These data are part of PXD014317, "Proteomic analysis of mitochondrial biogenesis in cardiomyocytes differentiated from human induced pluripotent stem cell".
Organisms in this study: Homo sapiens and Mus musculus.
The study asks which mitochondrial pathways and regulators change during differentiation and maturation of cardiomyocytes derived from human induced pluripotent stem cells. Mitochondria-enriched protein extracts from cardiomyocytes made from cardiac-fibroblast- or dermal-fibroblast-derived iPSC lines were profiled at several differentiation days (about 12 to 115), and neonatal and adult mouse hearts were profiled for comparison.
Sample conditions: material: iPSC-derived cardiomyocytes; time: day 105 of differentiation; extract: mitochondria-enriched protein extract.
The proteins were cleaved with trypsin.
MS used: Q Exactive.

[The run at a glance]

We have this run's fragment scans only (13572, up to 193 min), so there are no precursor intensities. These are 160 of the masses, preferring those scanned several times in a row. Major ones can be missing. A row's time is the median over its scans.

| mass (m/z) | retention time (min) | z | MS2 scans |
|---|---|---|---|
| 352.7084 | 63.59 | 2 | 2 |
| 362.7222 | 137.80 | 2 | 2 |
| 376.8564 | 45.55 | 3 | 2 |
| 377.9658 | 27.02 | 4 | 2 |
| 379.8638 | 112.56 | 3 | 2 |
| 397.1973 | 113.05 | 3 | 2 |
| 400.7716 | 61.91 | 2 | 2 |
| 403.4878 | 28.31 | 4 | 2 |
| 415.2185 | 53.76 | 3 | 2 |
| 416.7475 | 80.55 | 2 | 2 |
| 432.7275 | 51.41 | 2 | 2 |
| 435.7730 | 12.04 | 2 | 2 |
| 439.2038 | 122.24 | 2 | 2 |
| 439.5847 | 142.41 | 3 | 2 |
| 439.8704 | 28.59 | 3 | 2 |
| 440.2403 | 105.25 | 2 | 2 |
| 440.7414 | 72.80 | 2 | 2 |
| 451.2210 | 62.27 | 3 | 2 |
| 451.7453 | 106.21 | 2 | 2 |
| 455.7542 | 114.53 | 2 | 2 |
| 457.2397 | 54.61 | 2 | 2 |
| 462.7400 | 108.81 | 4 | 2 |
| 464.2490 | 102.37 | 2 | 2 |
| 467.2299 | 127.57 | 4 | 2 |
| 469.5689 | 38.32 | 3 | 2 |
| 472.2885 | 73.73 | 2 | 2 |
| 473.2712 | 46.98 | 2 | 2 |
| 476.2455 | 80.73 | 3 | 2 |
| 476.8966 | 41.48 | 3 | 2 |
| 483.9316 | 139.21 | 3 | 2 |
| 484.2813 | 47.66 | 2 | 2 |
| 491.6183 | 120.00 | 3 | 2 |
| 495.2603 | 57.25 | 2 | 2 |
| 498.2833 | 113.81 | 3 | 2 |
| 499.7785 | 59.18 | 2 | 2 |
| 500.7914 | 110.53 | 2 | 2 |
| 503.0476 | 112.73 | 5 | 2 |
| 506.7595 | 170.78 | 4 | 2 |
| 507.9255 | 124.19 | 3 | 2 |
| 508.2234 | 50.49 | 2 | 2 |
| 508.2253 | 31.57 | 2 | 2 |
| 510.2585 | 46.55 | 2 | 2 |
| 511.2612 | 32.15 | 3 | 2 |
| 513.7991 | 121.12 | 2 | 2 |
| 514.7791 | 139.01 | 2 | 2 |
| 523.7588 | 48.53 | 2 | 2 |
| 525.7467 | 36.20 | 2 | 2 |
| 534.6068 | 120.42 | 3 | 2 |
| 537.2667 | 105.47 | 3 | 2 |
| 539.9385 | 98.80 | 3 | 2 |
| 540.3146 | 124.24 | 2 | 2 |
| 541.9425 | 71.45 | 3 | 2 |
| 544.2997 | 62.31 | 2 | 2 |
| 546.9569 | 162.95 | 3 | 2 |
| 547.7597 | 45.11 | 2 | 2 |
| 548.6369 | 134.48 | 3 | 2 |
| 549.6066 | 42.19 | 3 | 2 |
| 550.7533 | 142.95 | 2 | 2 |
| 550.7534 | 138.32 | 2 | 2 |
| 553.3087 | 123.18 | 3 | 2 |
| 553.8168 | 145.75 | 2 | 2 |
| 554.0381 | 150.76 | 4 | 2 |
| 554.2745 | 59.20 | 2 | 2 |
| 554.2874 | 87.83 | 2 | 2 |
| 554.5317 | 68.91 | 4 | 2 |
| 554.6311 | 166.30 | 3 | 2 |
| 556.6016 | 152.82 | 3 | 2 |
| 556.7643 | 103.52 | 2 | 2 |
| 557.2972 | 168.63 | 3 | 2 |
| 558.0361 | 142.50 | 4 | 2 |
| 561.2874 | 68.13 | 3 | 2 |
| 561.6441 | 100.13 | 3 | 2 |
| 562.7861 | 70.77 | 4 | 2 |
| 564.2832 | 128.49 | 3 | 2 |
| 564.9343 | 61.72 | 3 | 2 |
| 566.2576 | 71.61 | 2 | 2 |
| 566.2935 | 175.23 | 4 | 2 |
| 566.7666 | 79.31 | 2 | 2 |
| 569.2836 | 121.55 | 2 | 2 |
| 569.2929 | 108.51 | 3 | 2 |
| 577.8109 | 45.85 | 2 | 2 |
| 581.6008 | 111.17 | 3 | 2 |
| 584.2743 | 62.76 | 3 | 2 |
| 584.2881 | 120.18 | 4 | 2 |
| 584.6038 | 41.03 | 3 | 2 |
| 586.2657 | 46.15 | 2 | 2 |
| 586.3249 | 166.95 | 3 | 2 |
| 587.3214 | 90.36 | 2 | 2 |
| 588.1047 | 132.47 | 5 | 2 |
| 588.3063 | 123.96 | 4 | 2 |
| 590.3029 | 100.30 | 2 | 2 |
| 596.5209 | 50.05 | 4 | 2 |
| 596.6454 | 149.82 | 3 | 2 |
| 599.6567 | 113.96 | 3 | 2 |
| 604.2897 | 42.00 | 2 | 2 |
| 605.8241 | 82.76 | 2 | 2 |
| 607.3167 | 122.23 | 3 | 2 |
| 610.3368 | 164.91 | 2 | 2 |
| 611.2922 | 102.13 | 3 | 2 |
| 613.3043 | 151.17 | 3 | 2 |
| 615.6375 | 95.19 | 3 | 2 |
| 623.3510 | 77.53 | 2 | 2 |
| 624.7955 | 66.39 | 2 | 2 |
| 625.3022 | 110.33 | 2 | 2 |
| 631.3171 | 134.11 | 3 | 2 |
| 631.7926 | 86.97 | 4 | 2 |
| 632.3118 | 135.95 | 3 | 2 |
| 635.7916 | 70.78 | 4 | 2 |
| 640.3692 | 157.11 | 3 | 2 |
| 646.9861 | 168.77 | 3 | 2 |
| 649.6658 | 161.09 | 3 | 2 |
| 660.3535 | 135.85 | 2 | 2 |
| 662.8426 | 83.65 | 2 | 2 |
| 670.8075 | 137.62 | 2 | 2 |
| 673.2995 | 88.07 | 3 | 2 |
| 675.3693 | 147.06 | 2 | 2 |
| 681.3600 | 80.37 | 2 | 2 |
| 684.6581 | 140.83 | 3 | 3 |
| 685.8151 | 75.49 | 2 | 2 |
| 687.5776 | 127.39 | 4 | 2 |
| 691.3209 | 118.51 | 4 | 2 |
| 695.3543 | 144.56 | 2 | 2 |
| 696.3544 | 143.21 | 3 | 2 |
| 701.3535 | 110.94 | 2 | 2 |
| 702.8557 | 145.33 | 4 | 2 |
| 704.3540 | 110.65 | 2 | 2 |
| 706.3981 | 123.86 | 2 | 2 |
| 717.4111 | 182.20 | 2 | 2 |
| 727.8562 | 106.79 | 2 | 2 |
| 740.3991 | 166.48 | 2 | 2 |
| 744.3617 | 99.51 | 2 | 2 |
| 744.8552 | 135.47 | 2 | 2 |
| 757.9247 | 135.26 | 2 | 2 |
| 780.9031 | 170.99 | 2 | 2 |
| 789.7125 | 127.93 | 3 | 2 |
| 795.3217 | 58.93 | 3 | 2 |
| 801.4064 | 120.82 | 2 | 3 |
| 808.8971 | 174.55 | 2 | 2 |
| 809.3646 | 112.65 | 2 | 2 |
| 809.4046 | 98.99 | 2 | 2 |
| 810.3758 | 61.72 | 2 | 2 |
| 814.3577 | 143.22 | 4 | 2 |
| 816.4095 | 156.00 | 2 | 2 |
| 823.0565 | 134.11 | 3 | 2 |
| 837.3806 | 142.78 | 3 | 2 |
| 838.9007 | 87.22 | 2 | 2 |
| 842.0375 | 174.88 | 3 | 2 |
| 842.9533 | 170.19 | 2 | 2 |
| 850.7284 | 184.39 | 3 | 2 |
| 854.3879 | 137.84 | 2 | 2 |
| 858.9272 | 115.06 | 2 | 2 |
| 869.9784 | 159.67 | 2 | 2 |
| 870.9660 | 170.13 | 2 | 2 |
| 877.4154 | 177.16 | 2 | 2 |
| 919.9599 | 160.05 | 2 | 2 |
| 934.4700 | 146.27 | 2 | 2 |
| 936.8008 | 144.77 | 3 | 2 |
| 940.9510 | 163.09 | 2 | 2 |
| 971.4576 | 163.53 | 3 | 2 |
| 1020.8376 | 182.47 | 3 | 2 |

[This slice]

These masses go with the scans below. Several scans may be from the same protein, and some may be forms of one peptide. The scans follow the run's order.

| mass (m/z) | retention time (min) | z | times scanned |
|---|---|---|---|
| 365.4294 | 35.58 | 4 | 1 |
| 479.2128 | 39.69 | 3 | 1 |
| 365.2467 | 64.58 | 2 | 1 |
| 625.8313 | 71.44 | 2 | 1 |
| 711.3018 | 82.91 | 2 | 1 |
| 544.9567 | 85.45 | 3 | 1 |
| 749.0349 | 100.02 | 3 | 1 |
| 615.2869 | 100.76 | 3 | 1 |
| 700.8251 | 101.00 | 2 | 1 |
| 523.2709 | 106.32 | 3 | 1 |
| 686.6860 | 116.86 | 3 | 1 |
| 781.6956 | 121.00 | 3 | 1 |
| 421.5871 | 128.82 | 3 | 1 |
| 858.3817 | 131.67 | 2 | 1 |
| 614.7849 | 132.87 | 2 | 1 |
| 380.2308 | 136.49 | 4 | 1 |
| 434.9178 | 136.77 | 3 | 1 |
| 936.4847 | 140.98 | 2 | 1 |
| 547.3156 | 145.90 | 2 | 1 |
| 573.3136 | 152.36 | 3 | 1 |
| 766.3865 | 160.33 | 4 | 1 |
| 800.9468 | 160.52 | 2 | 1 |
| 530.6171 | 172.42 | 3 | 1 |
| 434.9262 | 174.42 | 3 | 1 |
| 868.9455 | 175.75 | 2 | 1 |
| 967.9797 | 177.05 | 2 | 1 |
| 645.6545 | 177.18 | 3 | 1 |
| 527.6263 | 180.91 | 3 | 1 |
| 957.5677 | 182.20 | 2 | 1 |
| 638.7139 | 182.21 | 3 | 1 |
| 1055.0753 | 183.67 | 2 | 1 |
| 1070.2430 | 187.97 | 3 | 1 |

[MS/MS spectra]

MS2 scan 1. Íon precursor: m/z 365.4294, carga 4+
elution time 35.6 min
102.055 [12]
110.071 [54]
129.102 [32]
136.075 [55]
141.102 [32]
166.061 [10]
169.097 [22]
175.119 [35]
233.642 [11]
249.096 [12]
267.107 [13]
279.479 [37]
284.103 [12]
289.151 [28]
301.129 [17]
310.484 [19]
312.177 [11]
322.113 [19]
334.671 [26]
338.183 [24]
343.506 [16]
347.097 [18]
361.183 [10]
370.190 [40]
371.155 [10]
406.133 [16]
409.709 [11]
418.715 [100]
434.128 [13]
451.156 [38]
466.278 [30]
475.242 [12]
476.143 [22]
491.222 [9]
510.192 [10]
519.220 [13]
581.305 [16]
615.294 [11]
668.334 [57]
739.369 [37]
What each peak is:
102.055 → Imm-E
110.071 → Imm-H
136.075 → Imm-Y
141.102 → int(PA-CO)
169.097 → int(PA)
175.119 → y1
233.642 → y3++
249.096 → int(EH-H2O)
267.107 → int(EH)
279.479 → y7+++
334.671 → y5++
338.183 → y2
361.183 → y6-H2O++
370.190 → y6++
371.155 → int(PASD)
409.709 → y7-H2O++
418.715 → y7++
466.278 → y3
510.192 → b4
581.305 → y4
668.334 → y5
739.369 → y6
Proposed peptide: NEHELPASDKYR, high
Protein: Titin (TTN, Q8WZ42)

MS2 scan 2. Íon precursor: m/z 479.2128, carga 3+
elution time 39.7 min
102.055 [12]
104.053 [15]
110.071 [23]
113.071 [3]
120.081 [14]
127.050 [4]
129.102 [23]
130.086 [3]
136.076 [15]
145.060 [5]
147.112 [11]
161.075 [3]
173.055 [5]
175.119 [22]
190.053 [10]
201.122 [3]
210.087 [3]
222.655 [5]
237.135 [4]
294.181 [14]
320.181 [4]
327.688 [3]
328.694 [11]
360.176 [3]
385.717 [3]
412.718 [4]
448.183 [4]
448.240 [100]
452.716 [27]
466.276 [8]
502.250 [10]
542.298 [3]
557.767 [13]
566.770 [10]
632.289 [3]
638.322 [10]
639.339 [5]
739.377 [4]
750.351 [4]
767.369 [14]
What each peak is:
102.055 → Imm-E
104.053 → Imm-M
110.071 → Imm-H
136.076 → Imm-Y
145.060 → a2
173.055 → b2
175.119 → y1
237.135 → int(VH)
452.716 → y7++
466.276 → y3
502.250 → y8++
557.767 → y9-H2O++
566.770 → y9++
632.289 → y10++
638.322 → y5
767.369 → y6
Proposed peptide: DGMEVHEGDKYR, high
Protein: Titin (TTN, Q8WZ42)

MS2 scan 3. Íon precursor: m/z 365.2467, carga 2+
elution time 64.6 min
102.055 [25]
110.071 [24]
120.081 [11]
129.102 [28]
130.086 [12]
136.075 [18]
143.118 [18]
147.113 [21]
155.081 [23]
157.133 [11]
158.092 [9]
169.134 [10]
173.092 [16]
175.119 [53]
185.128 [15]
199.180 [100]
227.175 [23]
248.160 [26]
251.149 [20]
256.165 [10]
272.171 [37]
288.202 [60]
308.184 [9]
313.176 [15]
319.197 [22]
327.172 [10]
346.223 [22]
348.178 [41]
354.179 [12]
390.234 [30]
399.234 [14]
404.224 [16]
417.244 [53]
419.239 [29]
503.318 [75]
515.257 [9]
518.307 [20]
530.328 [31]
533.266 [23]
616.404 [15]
What each peak is:
129.102 → y1-H2O
130.086 → y1-NH3
147.113 → y1
199.180 → a2
227.175 → b2
248.160 → y2
256.165 → int(IAA)
319.197 → y3
390.234 → y4
503.318 → y5
616.404 → y6
Proposed peptide: LIIAATK, high
Protein: Titin (TTN, Q8WZ42)

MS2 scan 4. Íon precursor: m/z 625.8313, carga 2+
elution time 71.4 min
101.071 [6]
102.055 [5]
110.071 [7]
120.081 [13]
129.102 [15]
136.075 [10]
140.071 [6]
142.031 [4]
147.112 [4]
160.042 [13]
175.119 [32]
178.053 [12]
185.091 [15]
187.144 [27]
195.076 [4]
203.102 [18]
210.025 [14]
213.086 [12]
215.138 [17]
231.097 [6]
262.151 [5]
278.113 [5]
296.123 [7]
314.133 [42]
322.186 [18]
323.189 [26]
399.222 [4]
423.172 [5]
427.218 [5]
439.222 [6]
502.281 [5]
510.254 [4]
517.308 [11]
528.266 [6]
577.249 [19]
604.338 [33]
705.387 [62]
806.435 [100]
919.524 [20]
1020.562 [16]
What each peak is:
101.071 → Imm-Q
102.055 → a1
175.119 → y1
187.144 → int(TL-CO)
203.102 → a2
213.086 → b2-H2O
215.138 → int(TL)
231.097 → b2
314.133 → b3-H2O
427.218 → b4-H2O
502.281 → y9-NH3++
517.308 → y4
528.266 → b5-H2O
604.338 → y5
705.387 → y6
806.435 → y7
919.524 → y8
1020.562 → y9
Proposed peptide: ETTLTTSTQIR, high
Protein: Titin (TTN, Q8WZ42)

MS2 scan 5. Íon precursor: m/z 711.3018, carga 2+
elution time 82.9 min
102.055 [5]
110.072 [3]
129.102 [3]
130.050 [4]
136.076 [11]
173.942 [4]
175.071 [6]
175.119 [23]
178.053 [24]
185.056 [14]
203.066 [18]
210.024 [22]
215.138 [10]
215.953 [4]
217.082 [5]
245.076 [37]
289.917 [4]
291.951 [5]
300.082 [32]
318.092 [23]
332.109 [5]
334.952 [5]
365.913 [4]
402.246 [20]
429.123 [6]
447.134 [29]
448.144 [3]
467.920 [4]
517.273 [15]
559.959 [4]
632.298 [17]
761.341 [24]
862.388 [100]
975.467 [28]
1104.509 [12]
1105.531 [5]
What each peak is:
102.055 → Imm-E
175.071 → a2
175.119 → y1
185.056 → b2-H2O
203.066 → b2
215.138 → int(IT)
217.082 → int(DE-CO)
245.076 → int(DE)
300.082 → b3-H2O
318.092 → b3
332.109 → int(SDE)
402.246 → y3
429.123 → b4-H2O
447.134 → b4
517.273 → y4
632.298 → y5
761.341 → y6
862.388 → y7
975.467 → y8
1104.509 → y9
Proposed peptide: DSDEITEDDNIR, high
Protein: Titin (TTN, Q8WZ42)

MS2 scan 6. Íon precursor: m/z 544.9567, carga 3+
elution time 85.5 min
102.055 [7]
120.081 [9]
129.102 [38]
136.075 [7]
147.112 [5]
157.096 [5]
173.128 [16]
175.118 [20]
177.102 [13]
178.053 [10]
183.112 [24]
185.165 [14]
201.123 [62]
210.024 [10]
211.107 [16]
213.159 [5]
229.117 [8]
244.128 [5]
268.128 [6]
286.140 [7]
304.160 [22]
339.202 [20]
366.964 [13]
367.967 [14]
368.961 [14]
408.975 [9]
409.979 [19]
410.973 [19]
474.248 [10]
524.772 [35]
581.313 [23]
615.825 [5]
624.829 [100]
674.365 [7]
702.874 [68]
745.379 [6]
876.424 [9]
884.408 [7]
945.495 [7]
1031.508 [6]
What each peak is:
102.055 → a1
129.102 → int(VG-CO)
157.096 → int(VG)
175.118 → y1
201.123 → a2
211.107 → b2-H2O
229.117 → b2
244.128 → int(GVS)
268.128 → b3-H2O
286.140 → b3
304.160 → y2
474.248 → y8++
524.772 → y9++
581.313 → y10++
615.825 → y11-H2O++
624.829 → y11++
674.365 → y12++
702.874 → y13++
945.495 → b10
1031.508 → y9-NH3
Proposed peptide: EVGVSITGTTVREER, high
Protein: Titin (TTN, Q8WZ42)

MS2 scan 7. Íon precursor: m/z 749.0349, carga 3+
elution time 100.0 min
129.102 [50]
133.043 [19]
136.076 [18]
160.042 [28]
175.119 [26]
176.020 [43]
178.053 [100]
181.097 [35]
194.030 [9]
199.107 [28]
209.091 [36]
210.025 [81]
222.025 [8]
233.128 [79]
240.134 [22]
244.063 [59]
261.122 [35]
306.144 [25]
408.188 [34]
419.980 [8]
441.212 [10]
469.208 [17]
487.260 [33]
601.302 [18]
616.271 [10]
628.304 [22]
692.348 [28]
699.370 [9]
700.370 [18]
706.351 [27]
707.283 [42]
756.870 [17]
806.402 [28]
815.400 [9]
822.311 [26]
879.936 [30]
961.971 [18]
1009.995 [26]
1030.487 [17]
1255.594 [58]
What each peak is:
136.076 → Imm-Y
175.119 → y1
199.107 → a2
209.091 → b2-H2O
306.144 → b3-H2O
408.188 → int(PYF)
469.208 → b4-H2O
487.260 → y4
601.302 → y5
616.271 → b5-H2O
628.304 → y11++
692.348 → y12++
700.370 → y6
756.870 → y13++
806.402 → y14++
815.400 → y7
1009.995 → y17++
1030.487 → y9
1255.594 → y11
Proposed peptide: EPPYFVEKPQSQDVNPNTR, high
Protein: Titin (TTN, Q8WZ42)

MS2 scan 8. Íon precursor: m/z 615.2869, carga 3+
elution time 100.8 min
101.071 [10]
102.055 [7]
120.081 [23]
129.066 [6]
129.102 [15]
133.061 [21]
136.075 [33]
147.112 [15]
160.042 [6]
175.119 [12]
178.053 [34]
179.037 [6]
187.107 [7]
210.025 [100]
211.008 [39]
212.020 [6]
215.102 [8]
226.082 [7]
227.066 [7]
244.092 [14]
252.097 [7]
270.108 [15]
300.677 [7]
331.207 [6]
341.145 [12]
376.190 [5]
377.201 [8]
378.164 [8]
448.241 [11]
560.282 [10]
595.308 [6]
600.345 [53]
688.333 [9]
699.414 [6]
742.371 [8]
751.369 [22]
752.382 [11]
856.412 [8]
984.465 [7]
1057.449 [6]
What each peak is:
101.071 → Imm-Q
102.055 → Imm-E
120.081 → Imm-F
136.075 → Imm-Y
175.119 → y1
331.207 → y3
560.282 → y5
688.333 → y6
1057.449 → b9
Proposed peptide: KDSGEYTFEVQNDVGR, fairly high
Protein: Titin (TTN, Q8WZ42)

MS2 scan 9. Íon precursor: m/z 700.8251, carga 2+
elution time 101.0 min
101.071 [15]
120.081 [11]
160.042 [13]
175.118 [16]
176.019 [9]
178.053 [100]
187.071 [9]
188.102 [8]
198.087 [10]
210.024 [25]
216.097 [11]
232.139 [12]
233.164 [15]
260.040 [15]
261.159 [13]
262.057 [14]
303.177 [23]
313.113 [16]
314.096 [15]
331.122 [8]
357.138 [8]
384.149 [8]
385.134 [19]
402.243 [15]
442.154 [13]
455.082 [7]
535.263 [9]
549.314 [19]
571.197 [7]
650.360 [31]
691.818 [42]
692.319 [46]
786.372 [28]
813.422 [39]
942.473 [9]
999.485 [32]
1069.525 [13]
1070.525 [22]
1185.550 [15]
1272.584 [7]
What each peak is:
101.071 → a1
120.081 → Imm-F
175.118 → y1
187.071 → int(DA)
188.102 → a2
198.087 → b2-H2O
216.097 → b2
232.139 → y2
303.177 → y3
313.113 → b3-H2O
314.096 → b3-NH3
331.122 → b3
384.149 → b4-H2O
385.134 → b4-NH3
402.243 → y4
442.154 → b5-NH3
549.314 → y5
571.197 → b6-NH3
650.360 → y6
691.818 → precursor-H2O++
692.319 → precursor-H2O++ isotope
813.422 → y7
942.473 → y8
999.485 → y9
1070.525 → y10
1185.550 → y11
1272.584 → y12
Proposed peptide: QSDAGEYTFVAGR, high
Protein: Titin (TTN, Q8WZ42)

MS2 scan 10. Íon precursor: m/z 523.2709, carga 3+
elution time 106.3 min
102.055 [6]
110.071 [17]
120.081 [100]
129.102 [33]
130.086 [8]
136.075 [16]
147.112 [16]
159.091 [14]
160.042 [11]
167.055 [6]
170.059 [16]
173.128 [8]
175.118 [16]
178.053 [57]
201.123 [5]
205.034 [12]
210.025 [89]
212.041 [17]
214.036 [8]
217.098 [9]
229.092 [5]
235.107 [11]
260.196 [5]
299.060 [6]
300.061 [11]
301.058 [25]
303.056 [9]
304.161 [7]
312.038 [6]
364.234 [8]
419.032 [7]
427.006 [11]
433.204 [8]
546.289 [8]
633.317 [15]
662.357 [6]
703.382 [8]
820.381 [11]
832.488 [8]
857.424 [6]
What each peak is:
102.055 → Imm-E
120.081 → Imm-F
129.102 → y1-H2O
130.086 → y1-NH3
147.112 → y1
235.107 → a2
260.196 → y2
832.488 → y8
Proposed peptide: FDSEKEGTGPIFIK, low
Protein: Titin (TTN, Q8WZ42), if the peptide is right

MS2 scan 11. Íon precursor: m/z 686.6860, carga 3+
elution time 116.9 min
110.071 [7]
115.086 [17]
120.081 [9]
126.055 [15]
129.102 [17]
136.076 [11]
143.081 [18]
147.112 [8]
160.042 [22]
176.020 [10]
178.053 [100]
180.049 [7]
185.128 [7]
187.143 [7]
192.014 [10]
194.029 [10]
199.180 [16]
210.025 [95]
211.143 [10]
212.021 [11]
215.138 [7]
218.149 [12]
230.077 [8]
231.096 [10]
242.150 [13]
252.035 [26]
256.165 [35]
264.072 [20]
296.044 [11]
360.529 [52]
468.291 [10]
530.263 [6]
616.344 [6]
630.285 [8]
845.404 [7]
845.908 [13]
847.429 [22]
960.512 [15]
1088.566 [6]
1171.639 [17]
What each peak is:
110.071 → Imm-H
115.086 → a2
129.102 → y1-H2O
136.076 → Imm-Y
143.081 → b2
147.112 → y1
218.149 → y2
256.165 → b3
468.291 → y4
845.404 → y14++
845.908 → y14++ isotope
847.429 → y7
960.512 → y8
1088.566 → y9
Proposed peptide: AALITEENQQLSYEHIAK, high
Protein: Titin (TTN, Q8WZ42)

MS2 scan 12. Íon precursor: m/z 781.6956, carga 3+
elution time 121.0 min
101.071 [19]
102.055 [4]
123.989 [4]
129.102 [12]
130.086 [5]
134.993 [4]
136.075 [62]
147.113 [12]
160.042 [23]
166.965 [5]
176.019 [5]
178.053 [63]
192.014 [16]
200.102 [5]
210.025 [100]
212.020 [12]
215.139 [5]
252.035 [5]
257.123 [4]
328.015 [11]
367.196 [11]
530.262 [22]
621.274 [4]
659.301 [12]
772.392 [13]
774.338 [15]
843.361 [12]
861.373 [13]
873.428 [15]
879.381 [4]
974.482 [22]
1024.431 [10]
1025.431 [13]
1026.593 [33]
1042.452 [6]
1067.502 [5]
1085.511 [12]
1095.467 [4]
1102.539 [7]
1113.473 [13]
What each peak is:
101.071 → Imm-Q
102.055 → a1
129.102 → y1-H2O
130.086 → y1-NH3
136.075 → Imm-Y
147.113 → y1
200.102 → int(AQ)
215.139 → int(TL)
257.123 → y4-NH3++
367.196 → y3
530.262 → y4
621.274 → b11++
659.301 → y5
772.392 → y6
774.338 → b7-H2O
861.373 → b8-H2O
873.428 → y7
879.381 → b8
974.482 → y8
1024.431 → b9-H2O
1042.452 → b9
1085.511 → y9-NH3
1095.467 → b10-H2O
1102.539 → y9
1113.473 → b10
Proposed peptide: EPGHLEESYAQQTTLEYGYK, high
Protein: Titin (TTN, Q8WZ42)

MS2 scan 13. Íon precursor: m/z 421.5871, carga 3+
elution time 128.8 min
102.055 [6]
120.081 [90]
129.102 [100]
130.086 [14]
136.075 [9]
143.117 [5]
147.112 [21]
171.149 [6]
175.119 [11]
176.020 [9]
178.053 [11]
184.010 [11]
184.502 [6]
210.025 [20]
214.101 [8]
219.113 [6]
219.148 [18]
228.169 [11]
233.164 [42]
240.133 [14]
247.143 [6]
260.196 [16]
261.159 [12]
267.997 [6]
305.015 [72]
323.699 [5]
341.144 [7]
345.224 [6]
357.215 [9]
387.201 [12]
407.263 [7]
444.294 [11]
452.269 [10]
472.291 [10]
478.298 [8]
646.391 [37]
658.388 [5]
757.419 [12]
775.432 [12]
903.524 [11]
What each peak is:
102.055 → Imm-E
120.081 → Imm-F
129.102 → y1-H2O
130.086 → y1-NH3
147.112 → y1
219.113 → int(AF)
219.148 → int(FV-CO)
228.169 → int(VK)
233.164 → a2
240.133 → int(PAA)
247.143 → int(FV)
260.196 → y2
261.159 → b2
323.699 → y6++
357.215 → int(VKE)
387.201 → int(PAAF)
407.263 → y3
452.269 → y8++
478.298 → y4
646.391 → y6
757.419 → y7-H2O
775.432 → y7
903.524 → y8
Proposed peptide: LFVKEPAAFLK, high
Protein: Titin (TTN, Q8WZ42)

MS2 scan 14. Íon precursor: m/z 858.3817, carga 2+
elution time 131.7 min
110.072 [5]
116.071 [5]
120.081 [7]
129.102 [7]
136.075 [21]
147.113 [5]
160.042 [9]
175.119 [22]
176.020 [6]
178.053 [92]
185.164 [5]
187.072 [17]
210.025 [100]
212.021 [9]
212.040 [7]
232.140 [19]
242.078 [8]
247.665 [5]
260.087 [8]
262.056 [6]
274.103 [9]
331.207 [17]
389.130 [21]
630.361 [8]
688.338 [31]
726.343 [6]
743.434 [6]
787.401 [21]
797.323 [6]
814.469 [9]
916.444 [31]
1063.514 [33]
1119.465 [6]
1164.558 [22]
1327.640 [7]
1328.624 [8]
Compared with scan 8, this peptide measures about 128.09 Da lighter. Recurring here: that scan's y1, y3 and y6.
What each peak is:
120.081 → Imm-F
136.075 → Imm-Y
175.119 → y1
187.072 → int(GE)
232.140 → y2
242.078 → b3-H2O
260.087 → b3
274.103 → int(SGE)
331.207 → y3
389.130 → b4
688.338 → y6
787.401 → y7
916.444 → y8
1063.514 → y9
1164.558 → y10
1327.640 → y11
Proposed peptide: DSGEYTFEVQNDVGR, fairly high
Protein: Titin (TTN, Q8WZ42)

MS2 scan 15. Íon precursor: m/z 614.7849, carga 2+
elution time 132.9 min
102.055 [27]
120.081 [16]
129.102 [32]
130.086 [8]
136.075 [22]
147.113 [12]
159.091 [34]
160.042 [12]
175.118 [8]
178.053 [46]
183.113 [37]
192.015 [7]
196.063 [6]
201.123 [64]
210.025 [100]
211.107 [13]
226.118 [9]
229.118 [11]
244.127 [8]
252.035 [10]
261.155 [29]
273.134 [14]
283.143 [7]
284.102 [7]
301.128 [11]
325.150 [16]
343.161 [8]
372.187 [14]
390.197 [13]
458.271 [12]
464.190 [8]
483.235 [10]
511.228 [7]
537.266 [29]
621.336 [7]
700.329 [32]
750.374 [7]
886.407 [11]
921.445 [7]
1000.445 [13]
What each peak is:
102.055 → a1
120.081 → Imm-F
129.102 → y1-H2O
130.086 → y1-NH3
136.075 → Imm-Y
147.113 → y1
159.091 → Imm-W
201.123 → a2
211.107 → b2-H2O
229.118 → b2
244.127 → y2-NH3
261.155 → y2
273.134 → int(NW-CO)
301.128 → int(NW)
325.150 → b3-H2O
343.161 → b3
372.187 → y3-H2O
390.197 → y3
464.190 → int(NWY)
511.228 → b4-H2O
537.266 → y4
700.329 → y5
886.407 → y6
1000.445 → y7
Proposed peptide: EVNWYFENK, high
Protein: Titin (TTN, Q8WZ42)

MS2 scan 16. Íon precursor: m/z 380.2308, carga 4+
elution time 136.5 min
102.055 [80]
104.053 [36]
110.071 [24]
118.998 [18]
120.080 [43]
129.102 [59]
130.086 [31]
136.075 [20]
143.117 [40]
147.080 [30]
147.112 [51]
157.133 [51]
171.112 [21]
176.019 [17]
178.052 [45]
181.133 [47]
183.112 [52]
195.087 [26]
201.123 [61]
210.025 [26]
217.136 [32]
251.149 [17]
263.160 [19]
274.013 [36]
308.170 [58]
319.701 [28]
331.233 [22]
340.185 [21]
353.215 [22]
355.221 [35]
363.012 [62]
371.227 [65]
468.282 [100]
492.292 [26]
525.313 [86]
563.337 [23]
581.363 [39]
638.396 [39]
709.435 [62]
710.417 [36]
What each peak is:
102.055 → Imm-E
110.071 → Imm-H
129.102 → y1-H2O
130.086 → y1-NH3
143.117 → int(VA-CO)
147.112 → y1
171.112 → int(VA)
195.087 → int(GH)
201.123 → y2-NH3
251.149 → int(HL)
263.160 → y5++
308.170 → int(LGH)
319.701 → y6++
331.233 → y3
340.185 → int(IEP)
353.215 → b3-H2O
355.221 → y7++
371.227 → b3
468.282 → b4
525.313 → y5
581.363 → b5
638.396 → y6
709.435 → y7
Proposed peptide: KIEPLEVALGHLAK, high
Protein: Titin (TTN, Q8WZ42)

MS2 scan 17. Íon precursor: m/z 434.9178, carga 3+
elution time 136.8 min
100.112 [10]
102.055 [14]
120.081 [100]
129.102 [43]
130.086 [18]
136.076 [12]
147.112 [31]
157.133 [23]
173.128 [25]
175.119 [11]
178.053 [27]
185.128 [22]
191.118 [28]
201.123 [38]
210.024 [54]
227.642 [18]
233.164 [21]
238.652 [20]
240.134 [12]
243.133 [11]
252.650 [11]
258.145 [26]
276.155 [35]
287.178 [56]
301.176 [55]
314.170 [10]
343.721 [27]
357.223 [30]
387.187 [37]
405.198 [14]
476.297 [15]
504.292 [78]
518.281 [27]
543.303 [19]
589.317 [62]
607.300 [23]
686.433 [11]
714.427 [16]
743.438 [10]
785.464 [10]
What each peak is:
102.055 → Imm-E
120.081 → Imm-F
129.102 → y1-H2O
130.086 → y1-NH3
147.112 → y1
157.133 → int(LA-CO)
173.128 → a2
185.128 → int(LA)
201.123 → b2
243.133 → int(LE)
252.650 → b4++
258.145 → y2-H2O
276.155 → y2
301.176 → b5++
314.170 → int(ALE)
357.223 → b3
387.187 → y3-H2O
405.198 → y3
476.297 → a4
504.292 → b4
518.281 → y4
543.303 → y9-NH3++
589.317 → y5
686.433 → a6
714.427 → b6
785.464 → b7
Proposed peptide: SLRFPLALEEK, high
Protein: Titin (TTN, Q8WZ42)

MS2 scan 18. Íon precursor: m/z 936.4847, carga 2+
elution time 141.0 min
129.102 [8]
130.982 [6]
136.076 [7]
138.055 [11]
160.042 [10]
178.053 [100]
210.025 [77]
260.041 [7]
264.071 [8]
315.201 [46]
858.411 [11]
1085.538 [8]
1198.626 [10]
What each peak is:
129.102 → y1-H2O
315.201 → y3
858.411 → y8
1085.538 → y10
1198.626 → y11
Proposed peptide: ATSTAELLVQGEEEVPAK, low
Protein: Titin (TTN, Q8WZ42), if the peptide is right

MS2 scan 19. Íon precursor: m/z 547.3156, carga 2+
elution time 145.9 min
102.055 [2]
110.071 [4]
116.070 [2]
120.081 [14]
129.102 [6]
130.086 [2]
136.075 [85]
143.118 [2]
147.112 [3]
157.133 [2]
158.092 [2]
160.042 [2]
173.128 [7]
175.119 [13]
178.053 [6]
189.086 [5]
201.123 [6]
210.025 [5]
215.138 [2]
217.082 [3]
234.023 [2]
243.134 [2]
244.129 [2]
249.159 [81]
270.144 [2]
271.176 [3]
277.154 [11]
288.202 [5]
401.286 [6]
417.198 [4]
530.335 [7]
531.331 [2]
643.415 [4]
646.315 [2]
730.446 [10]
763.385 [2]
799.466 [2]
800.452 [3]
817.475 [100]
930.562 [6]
What each peak is:
102.055 → Imm-E
136.075 → Imm-Y
158.092 → y1-NH3
173.128 → int(IS-CO)
175.119 → y1
201.123 → int(IS)
215.138 → int(LE-CO)
243.134 → int(LE)
249.159 → a2
271.176 → y2-NH3
277.154 → b2
288.202 → y2
401.286 → y3
417.198 → int(SSLE)
530.335 → y4
643.415 → y5
730.446 → y6
799.466 → y7-H2O
800.452 → y7-NH3
817.475 → y7
930.562 → y8
Proposed peptide: YISSLEILR, high
Protein: Titin (TTN, Q8WZ42)

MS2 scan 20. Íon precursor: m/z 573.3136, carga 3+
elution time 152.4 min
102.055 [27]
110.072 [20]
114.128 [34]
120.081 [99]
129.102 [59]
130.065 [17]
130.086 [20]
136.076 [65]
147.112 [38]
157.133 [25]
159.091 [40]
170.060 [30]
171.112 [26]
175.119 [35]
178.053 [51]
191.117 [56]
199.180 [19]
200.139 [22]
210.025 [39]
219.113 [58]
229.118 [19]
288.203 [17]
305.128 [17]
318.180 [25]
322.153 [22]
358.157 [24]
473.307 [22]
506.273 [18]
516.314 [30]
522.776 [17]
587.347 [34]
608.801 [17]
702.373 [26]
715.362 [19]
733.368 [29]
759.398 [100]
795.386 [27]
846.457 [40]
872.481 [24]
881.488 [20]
What each peak is:
102.055 → Imm-E
175.119 → y1
288.203 → y2
516.314 → y4
587.347 → y5
702.373 → y6
715.362 → b7-H2O
733.368 → b7
759.398 → y7
846.457 → b8
872.481 → y8
Proposed peptide: KLSDTSTLIGDAVELR, high
Protein: Titin (TTN, Q8WZ42)

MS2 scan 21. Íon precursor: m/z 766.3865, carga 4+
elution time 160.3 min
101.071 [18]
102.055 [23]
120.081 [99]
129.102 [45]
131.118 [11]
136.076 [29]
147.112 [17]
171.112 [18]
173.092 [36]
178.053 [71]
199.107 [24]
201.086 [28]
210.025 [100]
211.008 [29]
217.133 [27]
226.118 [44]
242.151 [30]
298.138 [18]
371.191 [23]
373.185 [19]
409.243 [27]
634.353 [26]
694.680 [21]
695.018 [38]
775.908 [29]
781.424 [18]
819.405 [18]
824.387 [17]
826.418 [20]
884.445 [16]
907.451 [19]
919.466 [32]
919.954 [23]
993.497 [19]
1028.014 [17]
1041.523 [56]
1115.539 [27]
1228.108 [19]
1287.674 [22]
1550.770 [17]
What each peak is:
101.071 → Imm-Q
102.055 → Imm-E
120.081 → Imm-F
129.102 → y1-H2O
136.076 → Imm-Y
147.112 → y1
173.092 → a2
201.086 → b2
298.138 → b3
373.185 → int(PQF)
409.243 → int(PTPL)
634.353 → int(PTPLPQ)
694.680 → y19+++
695.018 → y19+++ isotope
775.908 → y14++
826.418 → y15++
919.466 → y17++
1041.523 → y19++
Proposed peptide: AEPTPLPQFPFADTPDTYKSEAGVEVKK, fairly high
Protein: Titin (TTN, Q8WZ42)

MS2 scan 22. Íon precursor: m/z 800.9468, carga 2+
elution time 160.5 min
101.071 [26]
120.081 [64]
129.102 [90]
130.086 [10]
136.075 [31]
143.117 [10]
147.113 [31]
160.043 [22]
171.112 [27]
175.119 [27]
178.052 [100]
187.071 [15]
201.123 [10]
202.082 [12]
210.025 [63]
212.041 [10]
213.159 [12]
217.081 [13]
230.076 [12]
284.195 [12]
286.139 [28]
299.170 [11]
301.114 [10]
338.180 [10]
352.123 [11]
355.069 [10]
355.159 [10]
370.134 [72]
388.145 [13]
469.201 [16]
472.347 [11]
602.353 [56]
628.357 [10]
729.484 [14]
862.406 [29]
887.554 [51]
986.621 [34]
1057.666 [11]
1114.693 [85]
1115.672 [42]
What each peak is:
129.102 → y1-H2O
130.086 → y1-NH3
147.113 → y1
187.071 → b2
284.195 → int(AVL)
299.170 → int(GAVA)
301.114 → b3
370.134 → b4-H2O
388.145 → b4
469.201 → b5-H2O
472.347 → y4
729.484 → y7
887.554 → y9
986.621 → y10
1057.666 → y11
1114.693 → y12
Proposed peptide: ADNSVGAVASSAVLVIK, high
Protein: Titin (TTN, Q8WZ42)

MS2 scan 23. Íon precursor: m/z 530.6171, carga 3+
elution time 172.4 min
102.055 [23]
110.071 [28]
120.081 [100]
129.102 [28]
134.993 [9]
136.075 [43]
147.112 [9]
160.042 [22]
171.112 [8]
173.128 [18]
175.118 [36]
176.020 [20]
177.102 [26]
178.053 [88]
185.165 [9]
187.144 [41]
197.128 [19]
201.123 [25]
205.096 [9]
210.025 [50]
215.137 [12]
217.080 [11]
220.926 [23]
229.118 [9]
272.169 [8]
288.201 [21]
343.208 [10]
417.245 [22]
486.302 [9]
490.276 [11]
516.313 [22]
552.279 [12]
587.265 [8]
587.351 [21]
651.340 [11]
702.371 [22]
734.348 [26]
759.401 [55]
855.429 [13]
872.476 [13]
Against scan 20, the neutral mass is about 128.09 Da lighter. The peaks in common include scan 20's y1, y2, y4, y5, y6, y7 and y8.
What each peak is:
102.055 → Imm-E
173.128 → a2
175.118 → y1
201.123 → b2
288.201 → y2
417.245 → y3
516.313 → y4
587.265 → b6-H2O
587.351 → y5
702.371 → y6
759.401 → y7
872.476 → y8
Proposed peptide: LSDTSTLIGDAVELR, high
Protein: Titin (TTN, Q8WZ42)

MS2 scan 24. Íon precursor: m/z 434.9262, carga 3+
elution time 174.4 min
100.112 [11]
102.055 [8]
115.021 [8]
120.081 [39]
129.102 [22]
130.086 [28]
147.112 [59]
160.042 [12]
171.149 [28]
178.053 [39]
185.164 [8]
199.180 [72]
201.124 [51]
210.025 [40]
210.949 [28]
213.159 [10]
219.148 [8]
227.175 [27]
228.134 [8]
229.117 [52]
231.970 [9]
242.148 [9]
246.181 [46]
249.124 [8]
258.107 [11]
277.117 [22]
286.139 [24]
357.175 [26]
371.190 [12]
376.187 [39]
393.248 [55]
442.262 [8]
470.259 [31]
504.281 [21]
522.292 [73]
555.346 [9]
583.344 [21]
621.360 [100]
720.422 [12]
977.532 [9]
What each peak is:
102.055 → Imm-E
120.081 → Imm-F
129.102 → y1-H2O
130.086 → y1-NH3
147.112 → y1
185.164 → int(IV-CO)
199.180 → a2
201.124 → int(VE-CO)
213.159 → int(IV)
227.175 → b2
228.134 → int(GAV)
229.117 → int(VE)
246.181 → y2
249.124 → int(EF-CO)
258.107 → int(EGA)
277.117 → int(EF)
286.139 → int(VEG)
357.175 → int(VEGA)
376.187 → int(VEF)
393.248 → y3
504.281 → y4-H2O
522.292 → y4
555.346 → a6
583.344 → b6
621.360 → y5
720.422 → y6
977.532 → y9
Proposed peptide: LIVEGAVVEFVK, high
Protein: Titin (TTN, Q8WZ42)

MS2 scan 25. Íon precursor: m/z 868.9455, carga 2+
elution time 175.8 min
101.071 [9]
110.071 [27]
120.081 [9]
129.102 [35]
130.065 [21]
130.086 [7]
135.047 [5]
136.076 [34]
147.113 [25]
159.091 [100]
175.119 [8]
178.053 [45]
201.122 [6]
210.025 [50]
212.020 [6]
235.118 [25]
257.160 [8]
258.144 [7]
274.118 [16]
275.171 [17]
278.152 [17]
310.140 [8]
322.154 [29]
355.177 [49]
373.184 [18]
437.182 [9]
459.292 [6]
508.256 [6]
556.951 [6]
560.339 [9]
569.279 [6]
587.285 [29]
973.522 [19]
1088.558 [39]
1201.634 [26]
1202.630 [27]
What each peak is:
101.071 → Imm-Q
129.102 → y1-H2O
130.086 → y1-NH3
136.076 → Imm-Y
147.113 → y1
159.091 → Imm-W
257.160 → y2-H2O
258.144 → y2-NH3
274.118 → int(SW)
275.171 → y2
355.177 → b3-H2O
373.184 → b3
437.182 → int(SWY)
459.292 → y4
560.339 → y5
973.522 → y9
1088.558 → y10
1201.634 → y11
1202.630 → y11 isotope
Proposed peptide: VSWYLDGNEITAIQK, high
Protein: Titin (TTN, Q8WZ42)

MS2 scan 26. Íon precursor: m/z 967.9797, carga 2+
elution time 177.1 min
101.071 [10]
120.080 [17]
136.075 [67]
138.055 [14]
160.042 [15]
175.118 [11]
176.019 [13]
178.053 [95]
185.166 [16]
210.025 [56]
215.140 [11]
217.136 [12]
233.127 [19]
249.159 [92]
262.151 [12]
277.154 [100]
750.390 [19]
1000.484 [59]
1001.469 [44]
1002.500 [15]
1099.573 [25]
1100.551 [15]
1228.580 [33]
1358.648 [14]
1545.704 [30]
What each peak is:
101.071 → Imm-Q
120.080 → Imm-F
136.075 → Imm-Y
175.118 → y1
249.159 → a2
262.151 → y2
277.154 → b2
750.390 → y6
1000.484 → y8
1228.580 → y10
1545.704 → y13
Proposed peptide: YLISTEEVSYFNVQSR, high
Protein: Titin (TTN, Q8WZ42)

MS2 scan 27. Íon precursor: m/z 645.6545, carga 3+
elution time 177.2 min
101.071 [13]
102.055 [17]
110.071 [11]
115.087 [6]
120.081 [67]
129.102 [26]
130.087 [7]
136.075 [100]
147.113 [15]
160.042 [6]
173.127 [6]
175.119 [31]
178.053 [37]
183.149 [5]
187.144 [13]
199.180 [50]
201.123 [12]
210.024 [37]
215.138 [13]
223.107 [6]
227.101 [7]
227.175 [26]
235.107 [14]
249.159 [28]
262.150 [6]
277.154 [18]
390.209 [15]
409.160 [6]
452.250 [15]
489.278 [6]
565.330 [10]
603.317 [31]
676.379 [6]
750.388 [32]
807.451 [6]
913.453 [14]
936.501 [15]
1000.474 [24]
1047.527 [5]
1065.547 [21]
Same neutral mass as scan 26, at another charge and at about the same time. Recurring here: that scan's b2, y1, y2, y6 and y8.
What each peak is:
101.071 → Imm-Q
102.055 → Imm-E
120.081 → Imm-F
136.075 → Imm-Y
173.127 → int(IS-CO)
175.119 → y1
201.123 → int(IS)
249.159 → a2
262.150 → y2
277.154 → b2
390.209 → y3
489.278 → y4
603.317 → y5
750.388 → y6
913.453 → y7
1000.474 → y8
Proposed peptide: YLISTEEVSYFNVQSR, high
Protein: Titin (TTN, Q8WZ42)
Apparently also in the isolation window: LLEEEIIAFSK (2+), giving y1 147.113, b2 227.175, y4 452.250, y5 565.330, y8 936.501, y9 1065.547

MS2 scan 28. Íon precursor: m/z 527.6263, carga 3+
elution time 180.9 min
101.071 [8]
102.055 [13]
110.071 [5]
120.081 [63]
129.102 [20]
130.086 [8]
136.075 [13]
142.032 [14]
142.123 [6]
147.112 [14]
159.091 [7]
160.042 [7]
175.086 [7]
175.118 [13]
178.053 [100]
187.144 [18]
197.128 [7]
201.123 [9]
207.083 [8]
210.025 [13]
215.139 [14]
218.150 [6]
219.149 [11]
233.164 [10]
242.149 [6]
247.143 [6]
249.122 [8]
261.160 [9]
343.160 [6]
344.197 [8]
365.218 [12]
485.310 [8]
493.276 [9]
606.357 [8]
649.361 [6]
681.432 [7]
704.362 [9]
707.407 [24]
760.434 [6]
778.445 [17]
What each peak is:
101.071 → Imm-Q
102.055 → Imm-E
120.081 → Imm-F
129.102 → y1-H2O
130.086 → y1-NH3
147.112 → y1
187.144 → a2
197.128 → b2-H2O
201.123 → y2-NH3
215.139 → b2
218.150 → y2
242.149 → int(LQ)
247.143 → y4++
249.122 → int(TF)
343.160 → int(VEN)
344.197 → b3-H2O
365.218 → y3
493.276 → y4
606.357 → y5
704.362 → b6
707.407 → y6
760.434 → y7-H2O
778.445 → y7
Proposed peptide: ITFVENVATLQFAK, high
Protein: Titin (TTN, Q8WZ42)

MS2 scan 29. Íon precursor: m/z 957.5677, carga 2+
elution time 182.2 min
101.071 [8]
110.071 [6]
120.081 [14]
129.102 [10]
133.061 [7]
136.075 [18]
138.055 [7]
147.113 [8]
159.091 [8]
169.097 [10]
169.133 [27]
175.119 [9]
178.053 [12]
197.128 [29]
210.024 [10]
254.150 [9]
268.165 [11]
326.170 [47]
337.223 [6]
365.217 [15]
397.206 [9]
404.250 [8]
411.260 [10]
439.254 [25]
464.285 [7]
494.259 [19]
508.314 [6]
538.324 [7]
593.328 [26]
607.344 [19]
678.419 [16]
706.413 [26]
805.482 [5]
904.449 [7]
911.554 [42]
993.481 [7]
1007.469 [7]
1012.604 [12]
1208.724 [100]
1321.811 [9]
What each peak is:
129.102 → y1-H2O
147.113 → y1
169.097 → int(PA)
169.133 → a2
197.128 → b2
268.165 → b3
326.170 → int(PVE)
337.223 → a4
365.217 → b4
397.206 → int(APVE)
404.250 → y4
411.260 → int(IPVT)
439.254 → int(PVEI)
464.285 → b5
494.259 → int(PAPVE)
508.314 → int(PPTLV)
593.328 → b6
607.344 → int(PAPVEI)
678.419 → a7
706.413 → b7
911.554 → y9
1012.604 → y10
1208.724 → y12
1321.811 → y13
Proposed peptide: VPAPVEIPVTPPTLVSGLK, high
Protein: Titin (TTN, Q8WZ42)

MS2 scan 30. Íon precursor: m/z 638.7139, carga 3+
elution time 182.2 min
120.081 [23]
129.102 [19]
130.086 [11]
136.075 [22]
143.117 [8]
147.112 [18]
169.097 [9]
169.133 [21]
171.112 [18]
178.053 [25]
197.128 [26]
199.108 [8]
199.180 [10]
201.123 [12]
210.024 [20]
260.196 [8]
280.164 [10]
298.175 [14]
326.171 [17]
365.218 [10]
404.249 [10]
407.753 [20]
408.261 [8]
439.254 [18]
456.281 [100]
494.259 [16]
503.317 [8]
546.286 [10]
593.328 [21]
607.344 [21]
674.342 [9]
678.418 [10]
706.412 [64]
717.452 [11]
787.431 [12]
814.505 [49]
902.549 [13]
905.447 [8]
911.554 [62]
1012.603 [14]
The same neutral mass as scan 29, at another charge and at about the same time. Recurring here: scan 29's b2, b4, b6, b7, y1, y4, y9 and y10.
What each peak is:
129.102 → y1-H2O
130.086 → y1-NH3
143.117 → int(GL-CO)
147.112 → y1
169.097 → int(PA)
169.133 → a2
171.112 → int(GL)
197.128 → b2
199.108 → int(TP)
201.123 → int(VT)
260.196 → y2
280.164 → int(PVT-H2O)
298.175 → int(PVT)
326.171 → int(PVE)
365.218 → b4
404.249 → y4
407.753 → y8++
439.254 → int(PVEI)
456.281 → y9++
494.259 → int(PAPVE)
503.317 → y5
593.328 → b6
607.344 → int(PAPVEI)
678.418 → a7
706.412 → b7
717.452 → y7
814.505 → y8
911.554 → y9
1012.603 → y10
Proposed peptide: VPAPVEIPVTPPTLVSGLK, high
Protein: Titin (TTN, Q8WZ42)

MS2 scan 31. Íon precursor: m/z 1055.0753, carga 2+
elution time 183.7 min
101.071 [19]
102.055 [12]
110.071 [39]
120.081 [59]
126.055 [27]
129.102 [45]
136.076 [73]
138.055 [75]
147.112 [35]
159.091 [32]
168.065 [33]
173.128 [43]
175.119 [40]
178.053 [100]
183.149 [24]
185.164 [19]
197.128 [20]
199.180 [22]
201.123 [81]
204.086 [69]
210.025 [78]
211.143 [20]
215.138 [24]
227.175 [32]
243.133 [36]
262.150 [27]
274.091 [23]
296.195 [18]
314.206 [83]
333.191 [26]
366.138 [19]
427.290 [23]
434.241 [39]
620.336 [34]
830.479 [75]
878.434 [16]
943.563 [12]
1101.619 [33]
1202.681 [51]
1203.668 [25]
What each peak is:
102.055 → Imm-E
129.102 → y1-H2O
136.076 → Imm-Y
147.112 → y1
159.091 → Imm-W
173.128 → a2
183.149 → int(LP-CO)
197.128 → int(TL-H2O)
199.180 → int(II-CO)
201.123 → b2
211.143 → int(LP)
215.138 → int(TL)
227.175 → int(II)
243.133 → int(LE)
296.195 → b3-H2O
314.206 → b3
333.191 → y2
427.290 → b4
434.241 → y3
620.336 → y5
830.479 → y7
943.563 → y8
1101.619 → y10
1202.681 → y11
Proposed peptide: SIILESTYTGTLPISVTWK, high
Protein: Titin (TTN, Q8WZ42)

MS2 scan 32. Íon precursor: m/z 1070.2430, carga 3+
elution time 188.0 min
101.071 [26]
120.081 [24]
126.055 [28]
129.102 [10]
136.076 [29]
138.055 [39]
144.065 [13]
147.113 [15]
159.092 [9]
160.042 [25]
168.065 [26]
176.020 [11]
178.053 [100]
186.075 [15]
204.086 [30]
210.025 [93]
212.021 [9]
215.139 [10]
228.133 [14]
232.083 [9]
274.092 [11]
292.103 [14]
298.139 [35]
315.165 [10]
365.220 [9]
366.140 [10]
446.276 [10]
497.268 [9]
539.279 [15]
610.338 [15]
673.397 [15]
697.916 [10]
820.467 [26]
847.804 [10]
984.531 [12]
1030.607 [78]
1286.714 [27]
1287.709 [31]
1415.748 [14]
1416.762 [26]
What each peak is:
101.071 → Imm-Q
120.081 → Imm-F
129.102 → y1-H2O
147.113 → y1
159.092 → Imm-W
228.133 → b2
298.139 → b3-NH3
315.165 → b3
446.276 → y3
539.279 → int(PAELQ)
673.397 → y5
820.467 → y6
984.531 → b10
1030.607 → y8
1286.714 → y11
1287.709 → y11 isotope
1415.748 → y12
Proposed peptide: LNSLTVVAGEPAELQASIEGAQPIFVQWLK, fairly high
Protein: Titin (TTN, Q8WZ42)

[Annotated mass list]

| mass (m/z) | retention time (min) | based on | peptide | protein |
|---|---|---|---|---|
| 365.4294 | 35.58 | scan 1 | NEHELPASDKYR | TTN |
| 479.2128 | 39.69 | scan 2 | DGMEVHEGDKYR | TTN |
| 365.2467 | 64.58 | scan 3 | LIIAATK | TTN |
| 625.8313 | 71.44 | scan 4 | ETTLTTSTQIR | TTN |
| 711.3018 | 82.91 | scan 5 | DSDEITEDDNIR | TTN |
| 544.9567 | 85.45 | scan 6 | EVGVSITGTTVREER | TTN |
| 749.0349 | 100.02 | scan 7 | EPPYFVEKPQSQDVNPNTR | TTN |
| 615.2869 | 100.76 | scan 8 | KDSGEYTFEVQNDVGR | TTN |
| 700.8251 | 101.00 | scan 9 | QSDAGEYTFVAGR | TTN |
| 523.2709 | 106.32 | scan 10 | FDSEKEGTGPIFIK (uncertain) | TTN, if the peptide is right |
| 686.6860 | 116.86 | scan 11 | AALITEENQQLSYEHIAK | TTN |
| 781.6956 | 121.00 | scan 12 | EPGHLEESYAQQTTLEYGYK | TTN |
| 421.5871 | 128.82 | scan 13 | LFVKEPAAFLK | TTN |
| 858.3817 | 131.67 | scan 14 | DSGEYTFEVQNDVGR | TTN |
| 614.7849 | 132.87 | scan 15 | EVNWYFENK | TTN |
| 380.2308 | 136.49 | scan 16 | KIEPLEVALGHLAK | TTN |
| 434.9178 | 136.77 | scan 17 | SLRFPLALEEK | TTN |
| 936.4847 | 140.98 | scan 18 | ATSTAELLVQGEEEVPAK (uncertain) | TTN, if the peptide is right |
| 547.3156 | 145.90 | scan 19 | YISSLEILR | TTN |
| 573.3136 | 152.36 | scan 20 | KLSDTSTLIGDAVELR | TTN |
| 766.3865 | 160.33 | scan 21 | AEPTPLPQFPFADTPDTYKSEAGVEVKK | TTN |
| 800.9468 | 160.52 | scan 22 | ADNSVGAVASSAVLVIK | TTN |
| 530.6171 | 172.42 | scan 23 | LSDTSTLIGDAVELR | TTN |
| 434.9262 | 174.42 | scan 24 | LIVEGAVVEFVK | TTN |
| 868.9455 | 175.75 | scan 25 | VSWYLDGNEITAIQK | TTN |
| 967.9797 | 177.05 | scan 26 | YLISTEEVSYFNVQSR | TTN |
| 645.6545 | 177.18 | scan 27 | YLISTEEVSYFNVQSR | TTN |
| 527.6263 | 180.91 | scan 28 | ITFVENVATLQFAK | TTN |
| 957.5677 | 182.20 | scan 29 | VPAPVEIPVTPPTLVSGLK | TTN |
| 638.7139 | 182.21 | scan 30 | VPAPVEIPVTPPTLVSGLK | TTN |
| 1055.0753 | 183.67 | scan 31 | SIILESTYTGTLPISVTWK | TTN |
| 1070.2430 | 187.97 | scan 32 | LNSLTVVAGEPAELQASIEGAQPIFVQWLK | TTN |

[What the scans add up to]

- Scans 1, 2, 3, 4, 5, 6, 7, 8, 9, 11, 12, 13, 14, 15, 16, 17, 19, 20, 21, 22, 23, 24, 25, 26, 27, 28, 29, 30, 31 and 32: 28 peptides of Titin (TTN, Q8WZ42). These scans cover residues 361-371, 719-738, 873-915, 932-950, 2210-2221, 2260-2271, 2676-2682, 3212-3224, 3765-3782, 4010-4020, 4211-4226, 4317-4325, 4388-4401, 4436-4444, 5449-5460, 5571-5586, 5693-5711, 5820-5834, 6387-6398, 6543-6572, 6586-6599, 6907-6917, 6929-6947, 7483-7498 and 8021-8037 of its 34350 residues. Scans 10 and 18 may belong here too.